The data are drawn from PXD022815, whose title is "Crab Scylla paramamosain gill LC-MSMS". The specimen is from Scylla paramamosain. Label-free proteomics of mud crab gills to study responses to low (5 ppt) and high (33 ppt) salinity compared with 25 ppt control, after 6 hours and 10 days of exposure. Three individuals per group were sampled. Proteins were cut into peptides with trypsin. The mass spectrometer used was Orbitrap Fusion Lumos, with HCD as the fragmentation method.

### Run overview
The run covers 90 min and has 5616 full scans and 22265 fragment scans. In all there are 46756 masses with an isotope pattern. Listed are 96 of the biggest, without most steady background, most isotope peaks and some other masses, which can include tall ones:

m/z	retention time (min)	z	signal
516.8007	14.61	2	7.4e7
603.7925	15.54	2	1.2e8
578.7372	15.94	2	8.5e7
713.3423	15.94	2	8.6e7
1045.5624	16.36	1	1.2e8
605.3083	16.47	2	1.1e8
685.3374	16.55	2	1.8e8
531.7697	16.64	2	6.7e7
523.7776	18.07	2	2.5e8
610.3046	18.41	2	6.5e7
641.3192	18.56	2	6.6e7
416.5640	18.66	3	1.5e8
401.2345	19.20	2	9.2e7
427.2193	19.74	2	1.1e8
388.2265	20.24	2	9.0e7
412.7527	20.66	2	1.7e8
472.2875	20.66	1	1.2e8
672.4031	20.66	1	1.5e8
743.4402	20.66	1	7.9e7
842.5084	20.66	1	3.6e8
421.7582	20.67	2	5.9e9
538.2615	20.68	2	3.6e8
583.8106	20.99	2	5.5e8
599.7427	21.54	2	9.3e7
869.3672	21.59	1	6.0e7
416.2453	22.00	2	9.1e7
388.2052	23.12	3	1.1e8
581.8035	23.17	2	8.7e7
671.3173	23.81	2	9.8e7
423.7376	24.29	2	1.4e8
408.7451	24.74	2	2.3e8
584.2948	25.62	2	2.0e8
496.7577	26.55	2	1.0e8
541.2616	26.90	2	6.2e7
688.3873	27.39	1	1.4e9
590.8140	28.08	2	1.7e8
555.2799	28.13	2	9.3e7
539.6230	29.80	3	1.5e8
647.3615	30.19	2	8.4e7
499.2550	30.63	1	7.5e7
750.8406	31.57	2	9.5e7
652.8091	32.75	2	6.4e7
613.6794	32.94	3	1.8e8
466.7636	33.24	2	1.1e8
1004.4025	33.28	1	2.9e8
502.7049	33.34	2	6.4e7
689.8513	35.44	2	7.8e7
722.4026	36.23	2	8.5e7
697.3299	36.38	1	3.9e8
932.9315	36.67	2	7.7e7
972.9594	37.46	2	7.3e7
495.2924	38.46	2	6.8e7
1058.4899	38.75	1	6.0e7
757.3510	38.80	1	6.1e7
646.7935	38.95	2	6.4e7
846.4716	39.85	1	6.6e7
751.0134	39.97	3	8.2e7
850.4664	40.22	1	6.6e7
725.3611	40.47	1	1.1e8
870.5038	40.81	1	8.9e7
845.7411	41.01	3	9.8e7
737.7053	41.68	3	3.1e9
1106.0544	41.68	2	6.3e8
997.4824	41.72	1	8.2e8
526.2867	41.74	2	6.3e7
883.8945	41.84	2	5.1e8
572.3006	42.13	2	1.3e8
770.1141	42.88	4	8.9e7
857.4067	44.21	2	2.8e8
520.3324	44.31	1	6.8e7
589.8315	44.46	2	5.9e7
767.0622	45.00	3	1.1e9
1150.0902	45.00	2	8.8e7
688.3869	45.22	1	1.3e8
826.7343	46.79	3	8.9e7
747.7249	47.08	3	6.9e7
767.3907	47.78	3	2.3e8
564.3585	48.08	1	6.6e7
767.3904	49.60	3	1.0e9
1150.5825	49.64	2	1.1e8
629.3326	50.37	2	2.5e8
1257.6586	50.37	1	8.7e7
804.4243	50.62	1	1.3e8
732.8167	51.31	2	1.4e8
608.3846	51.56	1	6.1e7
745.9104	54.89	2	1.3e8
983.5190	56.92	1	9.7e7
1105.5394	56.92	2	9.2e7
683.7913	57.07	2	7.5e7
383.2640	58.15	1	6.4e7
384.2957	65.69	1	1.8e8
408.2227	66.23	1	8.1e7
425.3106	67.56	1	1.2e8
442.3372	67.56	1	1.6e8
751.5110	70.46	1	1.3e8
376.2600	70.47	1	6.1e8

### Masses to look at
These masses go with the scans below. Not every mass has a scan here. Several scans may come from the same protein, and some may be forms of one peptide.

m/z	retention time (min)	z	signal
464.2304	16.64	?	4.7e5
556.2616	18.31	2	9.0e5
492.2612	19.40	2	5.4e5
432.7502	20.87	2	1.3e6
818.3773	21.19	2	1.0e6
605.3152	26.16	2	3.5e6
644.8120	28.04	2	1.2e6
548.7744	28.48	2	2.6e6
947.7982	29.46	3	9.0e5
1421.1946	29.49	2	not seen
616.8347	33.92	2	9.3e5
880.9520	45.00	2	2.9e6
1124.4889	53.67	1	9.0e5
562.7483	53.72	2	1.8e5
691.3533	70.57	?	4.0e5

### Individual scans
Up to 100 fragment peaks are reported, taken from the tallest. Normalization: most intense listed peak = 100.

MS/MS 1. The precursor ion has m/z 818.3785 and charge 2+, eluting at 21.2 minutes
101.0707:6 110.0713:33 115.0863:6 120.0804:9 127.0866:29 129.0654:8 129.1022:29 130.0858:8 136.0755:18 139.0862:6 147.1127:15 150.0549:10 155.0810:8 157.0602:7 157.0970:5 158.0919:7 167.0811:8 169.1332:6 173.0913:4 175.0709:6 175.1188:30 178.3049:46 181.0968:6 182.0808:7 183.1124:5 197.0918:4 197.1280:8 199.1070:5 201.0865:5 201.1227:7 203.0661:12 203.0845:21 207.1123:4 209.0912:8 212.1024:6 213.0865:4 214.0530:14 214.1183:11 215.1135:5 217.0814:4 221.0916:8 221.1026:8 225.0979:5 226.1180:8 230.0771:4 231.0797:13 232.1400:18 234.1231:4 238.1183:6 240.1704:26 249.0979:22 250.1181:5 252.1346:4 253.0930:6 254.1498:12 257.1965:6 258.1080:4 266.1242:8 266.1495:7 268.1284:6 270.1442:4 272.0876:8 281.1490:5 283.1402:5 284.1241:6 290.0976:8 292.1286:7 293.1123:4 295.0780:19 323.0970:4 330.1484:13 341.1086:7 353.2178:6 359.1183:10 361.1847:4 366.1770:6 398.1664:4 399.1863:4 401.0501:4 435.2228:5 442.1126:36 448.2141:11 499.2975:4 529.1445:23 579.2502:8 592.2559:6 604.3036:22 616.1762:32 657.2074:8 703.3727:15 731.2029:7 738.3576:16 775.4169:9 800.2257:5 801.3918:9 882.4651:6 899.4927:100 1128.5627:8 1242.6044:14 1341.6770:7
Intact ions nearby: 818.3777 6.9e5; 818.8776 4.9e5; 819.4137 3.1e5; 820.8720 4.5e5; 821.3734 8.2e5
Interpretation: M[+15.9949]M[+15.9949]VNGGDPVVGVSEGR
Estimated confidence: 0.99
Annotation: y9 (899.4927), y1 (175.1188), y6 (604.3036), b2 (295.0780), y2 (232.1400), y7 (703.3727), y13 (1242.6044), b2-CH4SO (231.0797), b3-CH4SO (330.1484), y4 (448.2141), y12 (1128.5627), y1-NH3 (158.0919), y14 (1341.6770), internal PVVG (353.2178), y9-NH3 (882.4651), y2-NH3 (215.1135), y3 (361.1847), internal GGD (230.0771)

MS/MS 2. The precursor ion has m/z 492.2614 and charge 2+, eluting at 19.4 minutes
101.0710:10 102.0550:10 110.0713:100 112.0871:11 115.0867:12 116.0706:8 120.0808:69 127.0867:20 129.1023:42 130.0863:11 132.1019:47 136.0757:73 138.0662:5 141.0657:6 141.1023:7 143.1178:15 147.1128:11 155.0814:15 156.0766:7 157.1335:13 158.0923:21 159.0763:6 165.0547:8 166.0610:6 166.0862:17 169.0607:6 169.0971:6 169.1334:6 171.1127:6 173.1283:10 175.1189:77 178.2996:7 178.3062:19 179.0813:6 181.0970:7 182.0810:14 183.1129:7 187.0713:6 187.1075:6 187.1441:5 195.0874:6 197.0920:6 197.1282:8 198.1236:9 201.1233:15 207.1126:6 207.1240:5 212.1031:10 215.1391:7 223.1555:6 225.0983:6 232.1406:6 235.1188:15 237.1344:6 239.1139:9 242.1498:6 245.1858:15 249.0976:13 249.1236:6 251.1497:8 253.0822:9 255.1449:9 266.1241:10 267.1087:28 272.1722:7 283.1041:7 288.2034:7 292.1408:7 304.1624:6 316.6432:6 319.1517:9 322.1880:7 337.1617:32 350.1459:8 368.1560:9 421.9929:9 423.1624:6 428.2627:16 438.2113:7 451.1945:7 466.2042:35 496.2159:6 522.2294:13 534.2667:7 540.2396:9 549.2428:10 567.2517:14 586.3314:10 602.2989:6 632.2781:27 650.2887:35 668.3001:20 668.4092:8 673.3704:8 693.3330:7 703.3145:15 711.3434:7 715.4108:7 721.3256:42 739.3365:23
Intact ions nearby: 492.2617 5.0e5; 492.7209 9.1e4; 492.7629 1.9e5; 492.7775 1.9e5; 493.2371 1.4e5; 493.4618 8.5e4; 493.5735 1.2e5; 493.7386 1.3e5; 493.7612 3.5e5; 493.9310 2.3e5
Interpretation: AQHETTALL
Estimated confidence: 0.99
Annotation: imm H (110.0713), y1 (132.1019), b7-H2O (721.3256), b6-H2O (650.2887), b4 (466.2042), b3 (337.1617), b7 (739.3365), b6 (668.3001), y2 (245.1858), b5 (567.2517), imm Q (101.0710), imm E (102.0550), b5-H2O (549.2428), b3-H2O (319.1517), internal HET (368.1560), internal HET-H2O (350.1459), a4 (438.2113), a7 (711.3434), internal QHET (496.2159)

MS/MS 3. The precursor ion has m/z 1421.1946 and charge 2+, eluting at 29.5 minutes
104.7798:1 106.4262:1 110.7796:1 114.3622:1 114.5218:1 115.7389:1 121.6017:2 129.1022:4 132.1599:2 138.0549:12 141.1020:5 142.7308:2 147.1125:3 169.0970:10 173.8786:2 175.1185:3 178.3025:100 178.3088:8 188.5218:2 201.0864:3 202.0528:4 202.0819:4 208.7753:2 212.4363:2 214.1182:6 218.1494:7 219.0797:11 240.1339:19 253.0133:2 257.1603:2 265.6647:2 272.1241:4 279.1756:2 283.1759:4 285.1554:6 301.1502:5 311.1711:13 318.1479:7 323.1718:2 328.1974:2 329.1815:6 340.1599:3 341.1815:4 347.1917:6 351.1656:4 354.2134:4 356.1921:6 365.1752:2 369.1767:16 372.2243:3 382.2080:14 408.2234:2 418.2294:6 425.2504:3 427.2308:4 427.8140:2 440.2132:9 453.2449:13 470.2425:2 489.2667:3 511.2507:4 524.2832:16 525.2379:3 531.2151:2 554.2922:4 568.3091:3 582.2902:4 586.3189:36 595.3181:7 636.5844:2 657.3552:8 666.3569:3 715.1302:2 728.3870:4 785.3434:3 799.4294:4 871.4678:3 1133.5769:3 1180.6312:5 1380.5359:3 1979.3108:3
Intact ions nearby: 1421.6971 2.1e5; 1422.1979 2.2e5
Interpretation: AM[+15.9949]VSNVGSGVSSGGGGGAAAAPAAAAAAAPAAEAK
Estimated confidence: 0.90
Annotation: y6 (586.3189), internal AAP (240.1339), internal PAAE (369.1767), internal PAAAA (382.2080), internal PAAAAA (453.2449), internal AAAP (311.1711), b2 (219.0797), internal PAAEA (440.2132), y7 (657.3552), y2 (218.1494), b3 (318.1479), y3-H2O (329.1815), y3 (347.1917), internal AAAA (285.1554), y4 (418.2294), internal AAA (214.1182), y14 (1180.6312), internal VSN (301.1502), b6-CH4SO (554.2922), internal AAE (272.1241), b4-CH4SO (341.1815), y1-H2O (129.1022), y9 (799.4294), y8 (728.3870), internal GSG (202.0819), y6-H2O (568.3091), y1 (147.1125), y5 (489.2667)

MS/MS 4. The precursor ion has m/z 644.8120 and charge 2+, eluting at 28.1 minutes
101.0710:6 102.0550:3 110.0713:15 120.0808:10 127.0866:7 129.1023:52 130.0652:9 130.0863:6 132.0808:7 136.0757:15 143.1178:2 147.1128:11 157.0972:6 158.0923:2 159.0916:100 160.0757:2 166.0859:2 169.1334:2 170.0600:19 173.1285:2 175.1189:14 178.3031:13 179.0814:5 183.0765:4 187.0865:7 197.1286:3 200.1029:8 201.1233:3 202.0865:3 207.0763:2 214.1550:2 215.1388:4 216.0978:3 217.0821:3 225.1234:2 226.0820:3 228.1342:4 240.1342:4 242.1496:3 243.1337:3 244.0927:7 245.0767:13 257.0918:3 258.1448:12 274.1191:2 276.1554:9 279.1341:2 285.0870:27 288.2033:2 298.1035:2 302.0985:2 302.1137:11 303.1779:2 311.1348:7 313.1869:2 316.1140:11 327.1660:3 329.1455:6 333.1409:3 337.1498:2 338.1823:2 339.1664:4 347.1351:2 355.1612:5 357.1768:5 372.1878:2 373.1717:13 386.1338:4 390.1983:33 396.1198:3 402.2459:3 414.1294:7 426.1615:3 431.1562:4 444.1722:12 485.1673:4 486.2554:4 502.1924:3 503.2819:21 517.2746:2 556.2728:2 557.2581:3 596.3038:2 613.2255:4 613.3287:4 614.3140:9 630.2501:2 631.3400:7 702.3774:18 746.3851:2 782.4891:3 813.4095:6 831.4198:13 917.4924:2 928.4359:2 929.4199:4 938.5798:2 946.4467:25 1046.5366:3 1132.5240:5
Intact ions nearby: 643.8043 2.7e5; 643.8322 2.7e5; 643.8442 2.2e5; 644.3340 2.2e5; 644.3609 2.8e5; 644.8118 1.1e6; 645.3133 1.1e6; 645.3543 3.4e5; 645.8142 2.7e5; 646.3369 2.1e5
Interpretation: GVWDEAQINEK
Estimated confidence: 0.99
Annotation: imm W (159.0916), a2 (129.1023), y3 (390.1983), y8 (946.4467), y4 (503.2819), y6 (702.3774), y3-NH3 (373.1717), y7 (831.4198), internal DE (245.0767), internal DEAQ (444.1722), y2-H2O (258.1448), internal WD (302.1137), internal DEA (316.1140), y1 (147.1128), y5-NH3 (614.3140), y2 (276.1554), internal AQ (200.1029), y5 (631.3400), internal EAQ-H2O (311.1348), internal NE (244.0927), b2 (157.0972), y7-H2O (813.4095), internal EAQ (329.1455), y1-NH3 (130.0863), imm Q (101.0710), y9 (1132.5240), internal INE (357.1768), internal INE-H2O (339.1664), internal IN (228.1342), internal WDE (431.1562), y5-H2O (613.3287), y4-NH3 (486.2554), y8-NH3 (929.4199), internal NE-H2O (226.0820), internal DE-CO (217.0821), internal WDEA (502.1924), imm E (102.0550), internal QI (242.1496), internal NE-CO (216.0978), internal AQI (313.1869), internal DEA-H2O (298.1035), internal WD-CO (274.1191), internal QI-CO (214.1550), y8-H2O (928.4359), y3-H2O (372.1878)

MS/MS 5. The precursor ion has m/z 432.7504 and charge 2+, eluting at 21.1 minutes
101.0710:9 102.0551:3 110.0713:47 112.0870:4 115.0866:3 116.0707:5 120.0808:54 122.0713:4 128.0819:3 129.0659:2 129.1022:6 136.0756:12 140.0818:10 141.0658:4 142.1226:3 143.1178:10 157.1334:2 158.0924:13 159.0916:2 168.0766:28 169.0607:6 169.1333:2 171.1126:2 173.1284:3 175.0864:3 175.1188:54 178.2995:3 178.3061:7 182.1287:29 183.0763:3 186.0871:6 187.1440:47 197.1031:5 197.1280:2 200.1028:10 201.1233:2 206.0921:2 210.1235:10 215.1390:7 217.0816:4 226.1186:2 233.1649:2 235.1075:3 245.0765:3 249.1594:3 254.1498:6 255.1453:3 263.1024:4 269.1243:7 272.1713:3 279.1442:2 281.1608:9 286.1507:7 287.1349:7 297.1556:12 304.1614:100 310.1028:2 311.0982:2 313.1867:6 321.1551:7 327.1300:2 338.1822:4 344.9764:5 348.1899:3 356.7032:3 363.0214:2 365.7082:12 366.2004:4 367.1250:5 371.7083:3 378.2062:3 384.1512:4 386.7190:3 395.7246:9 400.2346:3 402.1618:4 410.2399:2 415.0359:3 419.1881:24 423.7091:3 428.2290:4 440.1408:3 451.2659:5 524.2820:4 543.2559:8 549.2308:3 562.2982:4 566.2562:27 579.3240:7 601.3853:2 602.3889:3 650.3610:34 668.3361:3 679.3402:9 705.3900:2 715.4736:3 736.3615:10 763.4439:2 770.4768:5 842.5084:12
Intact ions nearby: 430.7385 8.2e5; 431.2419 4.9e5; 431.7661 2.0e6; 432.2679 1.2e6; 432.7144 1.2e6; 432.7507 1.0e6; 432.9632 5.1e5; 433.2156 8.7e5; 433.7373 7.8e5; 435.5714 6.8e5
Interpretation: TLAQLYR
Estimated confidence: 0.95
Annotation: y1 (175.1188), a2 (187.1440), y5 (650.3610), y1-NH3 (158.0924), imm Y (136.0756), imm Q (101.0710), y4 (579.3240), y2-NH3 (321.1551), b2 (215.1390), internal LAQ (313.1867), y3 (451.2659), imm R-NH3 (112.0870), y4-NH3 (562.2982), y2 (338.1822), b2-H2O (197.1280), y6 (763.4439)

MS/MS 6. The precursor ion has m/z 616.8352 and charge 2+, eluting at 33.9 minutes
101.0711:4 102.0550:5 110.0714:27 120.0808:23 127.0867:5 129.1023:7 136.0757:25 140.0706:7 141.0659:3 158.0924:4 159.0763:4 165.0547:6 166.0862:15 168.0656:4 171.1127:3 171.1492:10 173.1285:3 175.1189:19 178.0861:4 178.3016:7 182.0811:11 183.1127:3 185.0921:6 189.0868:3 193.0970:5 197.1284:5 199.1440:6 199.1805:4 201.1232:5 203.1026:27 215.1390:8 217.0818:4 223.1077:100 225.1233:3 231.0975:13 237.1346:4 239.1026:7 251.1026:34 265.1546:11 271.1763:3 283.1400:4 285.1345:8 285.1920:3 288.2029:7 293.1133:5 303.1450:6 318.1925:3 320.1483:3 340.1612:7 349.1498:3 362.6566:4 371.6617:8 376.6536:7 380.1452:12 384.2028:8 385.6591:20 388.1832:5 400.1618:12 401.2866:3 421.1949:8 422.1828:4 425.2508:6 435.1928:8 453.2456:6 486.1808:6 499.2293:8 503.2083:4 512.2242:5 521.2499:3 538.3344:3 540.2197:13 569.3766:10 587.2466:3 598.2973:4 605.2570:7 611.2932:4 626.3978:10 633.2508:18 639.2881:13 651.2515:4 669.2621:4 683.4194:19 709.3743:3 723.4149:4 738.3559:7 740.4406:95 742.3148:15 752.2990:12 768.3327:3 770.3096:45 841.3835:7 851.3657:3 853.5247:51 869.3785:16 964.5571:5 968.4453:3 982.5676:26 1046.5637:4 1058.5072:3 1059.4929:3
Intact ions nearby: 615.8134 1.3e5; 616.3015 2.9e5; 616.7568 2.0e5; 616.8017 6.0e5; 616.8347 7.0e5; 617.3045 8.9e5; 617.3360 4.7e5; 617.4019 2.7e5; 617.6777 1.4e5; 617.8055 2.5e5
Interpretation: SYELGGGPAIIR
Estimated confidence: 0.99
Annotation: a2 (223.1077), y8 (740.4406), y9 (853.5247), b2 (251.1026), y10 (982.5676), imm Y (136.0757), y1 (175.1189), y7 (683.4194), b3 (380.1452), y6 (626.3978), y5 (569.3766), y2 (288.2029), imm E (102.0550), internal YE (293.1133), y10-H2O (964.5571), y1-NH3 (158.0924), y8-NH3 (723.4149), internal GGPA (283.1400), y3 (401.2866), internal LG (171.1127), y2-NH3 (271.1763)

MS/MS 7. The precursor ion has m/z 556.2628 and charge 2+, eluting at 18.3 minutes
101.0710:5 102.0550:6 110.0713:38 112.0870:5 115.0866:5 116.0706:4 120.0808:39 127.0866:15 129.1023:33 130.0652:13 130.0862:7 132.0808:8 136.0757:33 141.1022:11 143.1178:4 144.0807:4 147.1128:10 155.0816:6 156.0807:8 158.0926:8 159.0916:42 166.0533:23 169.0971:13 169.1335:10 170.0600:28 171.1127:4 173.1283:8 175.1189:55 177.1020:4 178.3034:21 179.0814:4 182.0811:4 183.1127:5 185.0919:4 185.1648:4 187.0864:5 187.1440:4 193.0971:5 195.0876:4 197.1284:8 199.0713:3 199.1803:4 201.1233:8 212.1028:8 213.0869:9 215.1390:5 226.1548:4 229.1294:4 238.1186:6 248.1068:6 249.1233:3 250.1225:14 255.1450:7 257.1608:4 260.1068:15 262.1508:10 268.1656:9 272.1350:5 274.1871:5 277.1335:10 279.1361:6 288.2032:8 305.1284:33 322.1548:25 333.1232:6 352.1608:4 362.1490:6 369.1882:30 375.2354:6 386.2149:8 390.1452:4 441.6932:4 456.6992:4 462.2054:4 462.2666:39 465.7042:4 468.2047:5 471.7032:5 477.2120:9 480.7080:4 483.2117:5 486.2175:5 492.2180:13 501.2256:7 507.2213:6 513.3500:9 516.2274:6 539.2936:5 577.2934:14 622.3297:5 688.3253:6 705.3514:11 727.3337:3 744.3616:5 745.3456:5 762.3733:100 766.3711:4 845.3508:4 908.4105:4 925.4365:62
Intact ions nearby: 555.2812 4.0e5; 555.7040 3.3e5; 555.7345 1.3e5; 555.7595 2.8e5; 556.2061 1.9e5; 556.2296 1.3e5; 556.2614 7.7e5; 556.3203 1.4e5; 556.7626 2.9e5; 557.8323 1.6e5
Interpretation: WYGQDSTVR
Estimated confidence: 0.99
Annotation: y7 (762.3733), y8 (925.4365), y1 (175.1189), imm W (159.0916), y4 (462.2666), imm Y (136.0757), a2 (322.1548), y5 (577.2934), y6 (705.3514), y1-NH3 (158.0926), y6-NH3 (688.3253), y3 (375.2354), imm R-NH3 (112.0870), imm Q (101.0710), y2 (274.1871), y7-NH3 (745.3456), y7-H2O (744.3616), y2-NH3 (257.1608), y8-NH3 (908.4105)

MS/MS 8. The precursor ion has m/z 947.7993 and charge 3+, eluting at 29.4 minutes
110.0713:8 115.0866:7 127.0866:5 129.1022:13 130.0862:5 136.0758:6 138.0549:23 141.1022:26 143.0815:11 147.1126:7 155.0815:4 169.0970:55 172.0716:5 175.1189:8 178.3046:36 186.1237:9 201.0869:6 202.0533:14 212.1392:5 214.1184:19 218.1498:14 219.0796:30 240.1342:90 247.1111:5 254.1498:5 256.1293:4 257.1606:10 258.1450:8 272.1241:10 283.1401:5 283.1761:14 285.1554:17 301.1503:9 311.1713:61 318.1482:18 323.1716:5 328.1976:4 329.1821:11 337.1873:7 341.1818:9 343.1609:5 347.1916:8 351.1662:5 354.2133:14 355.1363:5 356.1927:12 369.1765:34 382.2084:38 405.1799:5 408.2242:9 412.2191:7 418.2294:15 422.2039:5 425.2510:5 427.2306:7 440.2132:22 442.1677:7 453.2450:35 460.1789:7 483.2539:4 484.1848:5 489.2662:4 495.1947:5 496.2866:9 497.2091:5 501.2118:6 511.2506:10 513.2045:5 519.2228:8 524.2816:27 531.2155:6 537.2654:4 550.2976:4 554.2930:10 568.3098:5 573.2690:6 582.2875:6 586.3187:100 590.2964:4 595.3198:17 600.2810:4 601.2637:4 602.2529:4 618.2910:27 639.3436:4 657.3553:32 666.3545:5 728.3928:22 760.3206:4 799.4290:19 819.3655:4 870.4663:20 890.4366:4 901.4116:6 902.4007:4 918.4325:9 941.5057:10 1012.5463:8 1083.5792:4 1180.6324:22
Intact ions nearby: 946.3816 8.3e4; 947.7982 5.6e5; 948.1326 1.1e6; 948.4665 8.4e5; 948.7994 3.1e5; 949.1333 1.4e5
The same neutral mass as scan 3, at another charge and at about the same time. The peaks in common include scan 3's y3, y4, y5, y6, y7, y8, y9 and y14.
Interpretation: AM[+15.9949]VSNVGSGVSSGGGGGAAAAPAAAAAAAPAAEAK
Estimated confidence: 0.99
Annotation: y6 (586.3187), internal AAP (240.1342), internal AAAP (311.1713), internal PAAAA (382.2084), internal PAAAAA (453.2450), internal PAAE (369.1765), y7 (657.3553), b2 (219.0796), b6 (618.2910), y8 (728.3928), y14 (1180.6324), internal PAAEA (440.2132), y10 (870.4663), internal AAA (214.1184), y9 (799.4290), b3 (318.1482), internal AAAA (285.1554), y4 (418.2294), y2 (218.1498), y1-H2O (129.1022), y7++ (329.1821), b6-CH4SO (554.2930), internal AAE (272.1241), y11 (941.5057), b4-CH4SO (341.1818), internal VSN (301.1503), b10 (918.4325), b5 (519.2228), y3 (347.1916), y12 (1012.5463), y1 (147.1126), b5-H2O (501.2118), b10-NH3 (901.4116), b3-CH4SO (254.1498), y1-NH3 (130.0862), internal GGG (172.0716), y6-H2O (568.3098), internal AAEA (343.1609), internal VSN-H2O (283.1401), b4 (405.1799), y5 (489.2662), b6-NH3 (601.2637), b9 (819.3655), a6 (590.2964), y13 (1083.5792), b6-H2O (600.2810), b2-CH4SO (155.0815), a10 (890.4366), y7-H2O (639.3436)

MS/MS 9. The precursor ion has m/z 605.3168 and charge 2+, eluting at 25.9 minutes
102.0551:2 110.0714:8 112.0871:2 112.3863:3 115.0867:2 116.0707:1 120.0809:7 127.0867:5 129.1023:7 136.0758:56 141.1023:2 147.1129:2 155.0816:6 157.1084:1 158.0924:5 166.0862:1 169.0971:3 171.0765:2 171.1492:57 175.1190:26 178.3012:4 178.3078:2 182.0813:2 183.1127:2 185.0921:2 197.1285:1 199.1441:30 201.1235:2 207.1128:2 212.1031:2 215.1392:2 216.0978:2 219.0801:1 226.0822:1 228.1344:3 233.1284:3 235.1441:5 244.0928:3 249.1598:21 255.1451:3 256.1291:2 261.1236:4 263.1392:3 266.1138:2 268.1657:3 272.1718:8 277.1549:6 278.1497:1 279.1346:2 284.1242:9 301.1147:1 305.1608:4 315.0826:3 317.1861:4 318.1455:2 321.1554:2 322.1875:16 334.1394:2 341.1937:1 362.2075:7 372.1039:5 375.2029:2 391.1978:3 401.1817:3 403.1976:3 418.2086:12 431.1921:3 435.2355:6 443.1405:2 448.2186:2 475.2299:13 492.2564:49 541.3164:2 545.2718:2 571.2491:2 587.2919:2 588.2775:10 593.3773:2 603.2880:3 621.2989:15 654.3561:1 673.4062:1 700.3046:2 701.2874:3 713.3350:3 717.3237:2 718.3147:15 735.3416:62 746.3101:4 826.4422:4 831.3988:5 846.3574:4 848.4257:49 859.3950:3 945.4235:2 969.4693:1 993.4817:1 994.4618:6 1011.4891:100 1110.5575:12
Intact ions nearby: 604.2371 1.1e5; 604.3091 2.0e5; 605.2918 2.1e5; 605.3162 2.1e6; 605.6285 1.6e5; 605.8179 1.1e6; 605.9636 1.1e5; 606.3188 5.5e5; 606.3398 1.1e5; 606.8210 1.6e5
Interpretation: VVYLNEGPYR
Estimated confidence: 0.99
Annotation: y8 (1011.4891), y6 (735.3416), a2 (171.1492), imm Y (136.0758), y7 (848.4257), y4 (492.2564), b2 (199.1441), y1 (175.1190), internal YL-CO (249.1598), y6-NH3 (718.3147), y5 (621.2989), y4-NH3 (475.2299), y9 (1110.5575), y3-NH3 (418.2086), internal EGP (284.1242), b3 (362.2075), y8-NH3 (994.4618), y3 (435.2355), internal YL (277.1549), internal GP (155.0816), internal GP-CO (127.0867), y1-NH3 (158.0924), y7-NH3 (831.3988), internal VY-CO (235.1441), internal PY (261.1236), internal VY (263.1392), internal YLN (391.1978), y5-H2O (603.2880), internal NE (244.0928), internal PY-CO (233.1284), internal LN (228.1344), internal EGP-H2O (266.1138), internal NE-CO (216.0978), imm R-NH3 (112.0871), internal GPY (318.1455), y2-NH3 (321.1554), imm E (102.0551), internal NEG (301.1147), y1-H2O (157.1084), internal NE-H2O (226.0822), y8-H2O (993.4817)

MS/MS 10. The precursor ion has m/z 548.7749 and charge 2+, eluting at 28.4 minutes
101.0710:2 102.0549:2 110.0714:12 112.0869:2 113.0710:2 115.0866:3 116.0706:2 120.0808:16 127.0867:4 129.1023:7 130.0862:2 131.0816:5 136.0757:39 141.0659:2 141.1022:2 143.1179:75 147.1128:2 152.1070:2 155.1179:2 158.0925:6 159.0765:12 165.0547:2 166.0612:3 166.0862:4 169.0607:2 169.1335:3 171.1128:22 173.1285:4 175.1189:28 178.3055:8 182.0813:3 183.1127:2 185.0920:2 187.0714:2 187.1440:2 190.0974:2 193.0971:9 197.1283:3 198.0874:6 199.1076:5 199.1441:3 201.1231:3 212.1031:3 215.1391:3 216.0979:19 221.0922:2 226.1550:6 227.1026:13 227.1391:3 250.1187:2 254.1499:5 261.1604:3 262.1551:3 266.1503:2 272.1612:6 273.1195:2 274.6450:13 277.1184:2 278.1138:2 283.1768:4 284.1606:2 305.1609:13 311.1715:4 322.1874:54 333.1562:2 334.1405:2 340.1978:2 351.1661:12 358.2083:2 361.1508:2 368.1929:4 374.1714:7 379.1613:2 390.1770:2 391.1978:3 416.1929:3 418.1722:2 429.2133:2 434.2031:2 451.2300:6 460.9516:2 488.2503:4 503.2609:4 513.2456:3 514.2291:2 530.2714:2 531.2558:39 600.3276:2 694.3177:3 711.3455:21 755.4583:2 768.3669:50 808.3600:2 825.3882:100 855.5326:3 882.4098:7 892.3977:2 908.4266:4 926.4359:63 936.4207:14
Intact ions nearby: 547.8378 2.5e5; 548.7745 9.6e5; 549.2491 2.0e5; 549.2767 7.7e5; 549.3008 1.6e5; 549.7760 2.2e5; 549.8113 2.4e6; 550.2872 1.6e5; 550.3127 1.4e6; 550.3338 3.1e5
Interpretation: GLTGGYPEFR
Estimated confidence: 0.99
Annotation: y7 (825.3882), a2 (143.1179), y8 (926.4359), y2 (322.1874), y6 (768.3669), imm Y (136.0757), b6-H2O (531.2558), y1 (175.1189), b2 (171.1128), y5 (711.3455), internal TGG (216.0979), imm F (120.0808), y2-NH3 (305.1609), internal PE (227.1026), internal TG (159.0765), internal GY-CO (193.0971), internal PEF (374.1714), y3 (451.2300), internal TGG-H2O (198.0874), b3 (272.1612), y1-NH3 (158.0925), internal TG-CO (131.0816), internal PE-CO (199.1076), b3-H2O (254.1499), b5-H2O (368.1929), y8-H2O (908.4266), b4-H2O (311.1715), internal LT-H2O (197.1283), internal LT (215.1391), y5-NH3 (694.3177), y7-NH3 (808.3600), internal TG-H2O (141.0659), y3-NH3 (434.2031), internal GGY (278.1138), y4-H2O (530.2714), imm R-NH3 (112.0869), internal EF (277.1184), internal GY (221.0922), internal LT-CO (187.1440), imm E (102.0549), internal TGGY (379.1613)

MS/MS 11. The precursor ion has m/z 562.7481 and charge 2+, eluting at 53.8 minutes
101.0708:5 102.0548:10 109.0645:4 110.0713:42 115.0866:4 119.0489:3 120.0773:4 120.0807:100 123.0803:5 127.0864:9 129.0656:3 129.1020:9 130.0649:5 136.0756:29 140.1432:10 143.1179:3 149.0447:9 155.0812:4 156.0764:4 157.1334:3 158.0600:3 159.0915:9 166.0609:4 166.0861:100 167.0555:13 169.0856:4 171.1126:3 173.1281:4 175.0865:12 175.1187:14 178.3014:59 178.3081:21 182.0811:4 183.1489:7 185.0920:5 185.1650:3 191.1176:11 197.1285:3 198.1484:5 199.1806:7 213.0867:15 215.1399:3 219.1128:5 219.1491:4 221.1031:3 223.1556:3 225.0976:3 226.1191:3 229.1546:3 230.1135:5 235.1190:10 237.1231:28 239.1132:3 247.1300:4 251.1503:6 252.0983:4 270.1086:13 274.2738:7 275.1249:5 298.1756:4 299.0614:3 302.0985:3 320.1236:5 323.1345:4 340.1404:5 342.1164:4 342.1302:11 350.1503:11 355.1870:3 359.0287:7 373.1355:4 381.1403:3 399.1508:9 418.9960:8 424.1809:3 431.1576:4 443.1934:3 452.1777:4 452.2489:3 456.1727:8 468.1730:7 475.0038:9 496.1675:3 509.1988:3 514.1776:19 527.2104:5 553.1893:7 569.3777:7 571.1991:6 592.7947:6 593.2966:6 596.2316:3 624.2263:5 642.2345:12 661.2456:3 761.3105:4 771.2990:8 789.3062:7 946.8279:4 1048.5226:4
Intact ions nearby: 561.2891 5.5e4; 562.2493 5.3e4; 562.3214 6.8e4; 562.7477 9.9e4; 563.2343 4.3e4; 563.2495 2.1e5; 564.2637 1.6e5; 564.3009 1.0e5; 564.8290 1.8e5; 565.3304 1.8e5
Interpretation: AGPDEGDFVAF
Estimated confidence: 0.99
Annotation: imm F (120.0807), y1 (166.0861), y2 (237.1231), internal PDEGD (514.1776), internal GPD (270.1086), b7 (642.2345), internal PDE (342.1302), imm E (102.0548), internal GPDE (399.1508), b8-H2O (771.2990), b8 (789.3062), b7-H2O (624.2263), internal GDF (320.1236), y2-H2O (219.1128), b6 (527.2104), a2 (101.0708), b5-H2O (452.1777), a8 (761.3105), b4-H2O (323.1345), b6-H2O (509.1988), internal DEG (302.0985), internal PDEGDF (661.2456), b3 (226.1191), b2 (129.0656)

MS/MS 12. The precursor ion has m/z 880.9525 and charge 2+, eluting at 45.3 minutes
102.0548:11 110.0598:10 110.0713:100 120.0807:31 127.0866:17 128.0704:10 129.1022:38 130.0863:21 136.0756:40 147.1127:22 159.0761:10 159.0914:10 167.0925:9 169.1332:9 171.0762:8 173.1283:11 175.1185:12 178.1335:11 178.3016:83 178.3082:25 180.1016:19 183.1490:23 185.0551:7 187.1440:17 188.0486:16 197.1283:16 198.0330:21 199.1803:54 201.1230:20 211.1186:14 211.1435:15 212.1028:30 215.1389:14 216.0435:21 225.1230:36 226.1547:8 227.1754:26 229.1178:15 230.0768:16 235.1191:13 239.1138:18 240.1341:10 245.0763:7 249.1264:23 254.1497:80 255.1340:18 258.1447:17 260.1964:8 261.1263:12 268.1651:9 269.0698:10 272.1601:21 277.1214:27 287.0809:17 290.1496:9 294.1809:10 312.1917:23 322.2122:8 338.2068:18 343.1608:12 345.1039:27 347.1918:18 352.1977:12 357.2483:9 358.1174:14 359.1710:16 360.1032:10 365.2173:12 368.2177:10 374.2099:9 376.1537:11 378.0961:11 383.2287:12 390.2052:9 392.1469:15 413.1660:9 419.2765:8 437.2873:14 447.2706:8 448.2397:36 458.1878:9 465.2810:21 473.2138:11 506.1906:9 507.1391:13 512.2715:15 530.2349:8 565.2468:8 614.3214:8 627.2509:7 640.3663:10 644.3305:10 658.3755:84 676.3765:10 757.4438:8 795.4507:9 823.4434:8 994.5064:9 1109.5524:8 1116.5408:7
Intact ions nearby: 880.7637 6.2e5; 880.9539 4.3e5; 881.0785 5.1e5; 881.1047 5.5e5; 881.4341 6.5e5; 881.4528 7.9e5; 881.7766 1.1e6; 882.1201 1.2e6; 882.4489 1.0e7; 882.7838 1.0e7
Interpretation: ASLILM[+15.9949]DDEVPITAEK
Estimated confidence: 0.99
Annotation: y6 (658.3755), b3-H2O (254.1497), y1-H2O (129.1022), y4 (448.2397), y1 (147.1127), b3 (272.1601), y1-NH3 (130.0863), y3 (347.1918), y2-H2O (258.1447), imm E (102.0548), b2 (159.0761), y6-H2O (640.3663), y7 (757.4438), y10 (1116.5408)

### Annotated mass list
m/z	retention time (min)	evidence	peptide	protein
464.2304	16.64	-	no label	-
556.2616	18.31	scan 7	WYGQDSTVR	Basement membrane-specific heparan sulfate proteoglycan core protein (A0AAW0UMJ9)
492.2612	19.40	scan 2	AQHETTALL	Large ribosomal subunit protein eL33 (A0AAW0TVC5)
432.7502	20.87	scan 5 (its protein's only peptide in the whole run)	TLAQLYR	Uncharacterized protein (A0AAW0SYN6) (rests on one peptide)
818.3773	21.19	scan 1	M[+15.9949]M[+15.9949]VNGGDPVVGVSEGR	Basement membrane-specific heparan sulfate proteoglycan core protein (A0AAW0UMJ9)
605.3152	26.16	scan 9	VVYLNEGPYR	Large ribosomal subunit protein eL14 (A0AAW0T5G2)
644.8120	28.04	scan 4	GVWDEAQINEK	Large ribosomal subunit protein eL14 (A0AAW0T5G2)
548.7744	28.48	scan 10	GLTGGYPEFR	Basement membrane-specific heparan sulfate proteoglycan core protein (A0AAW0UMJ9)
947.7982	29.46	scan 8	AM[+15.9949]VSNVGSGVSSGGGGGAAAAPAAAAAAAPAAEAK	Large ribosomal subunit protein P1 (A0AAW0TY79)
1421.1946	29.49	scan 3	AM[+15.9949]VSNVGSGVSSGGGGGAAAAPAAAAAAAPAAEAK	Large ribosomal subunit protein P1 (A0AAW0TY79)
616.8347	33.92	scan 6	SYELGGGPAIIR	Basement membrane-specific heparan sulfate proteoglycan core protein (A0AAW0UMJ9)
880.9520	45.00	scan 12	ASLILM[+15.9949]DDEVPITAEK	Large ribosomal subunit protein P1 (A0AAW0TY79)
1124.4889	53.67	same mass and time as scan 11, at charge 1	AGPDEGDFVAF	Basement membrane-specific heparan sulfate proteoglycan core protein (A0AAW0UMJ9)
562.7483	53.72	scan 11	AGPDEGDFVAF	Basement membrane-specific heparan sulfate proteoglycan core protein (A0AAW0UMJ9)
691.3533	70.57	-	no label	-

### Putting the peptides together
- Scans 1, 6, 7, 10 and 11: 5 peptides of Basement membrane-specific heparan sulfate proteoglycan core protein (O3P69_003490, A0AAW0UMJ9). These scans cover residues 2069-2089, 2124-2139, 2584-2592 and 2611-2622 of its 2735 residues.
- Scans 3, 8 and 12: 2 peptides of Large ribosomal subunit protein P1 (O3P69_014811, A0AAW0TY79). These scans cover residues 12-27 and 58-92 of its 112 residues.
- Scans 4 and 9: 2 peptides of Large ribosomal subunit protein eL14 (O3P69_011383, A0AAW0T5G2). These scans cover residues 15-24 and 78-88 of its 153 residues.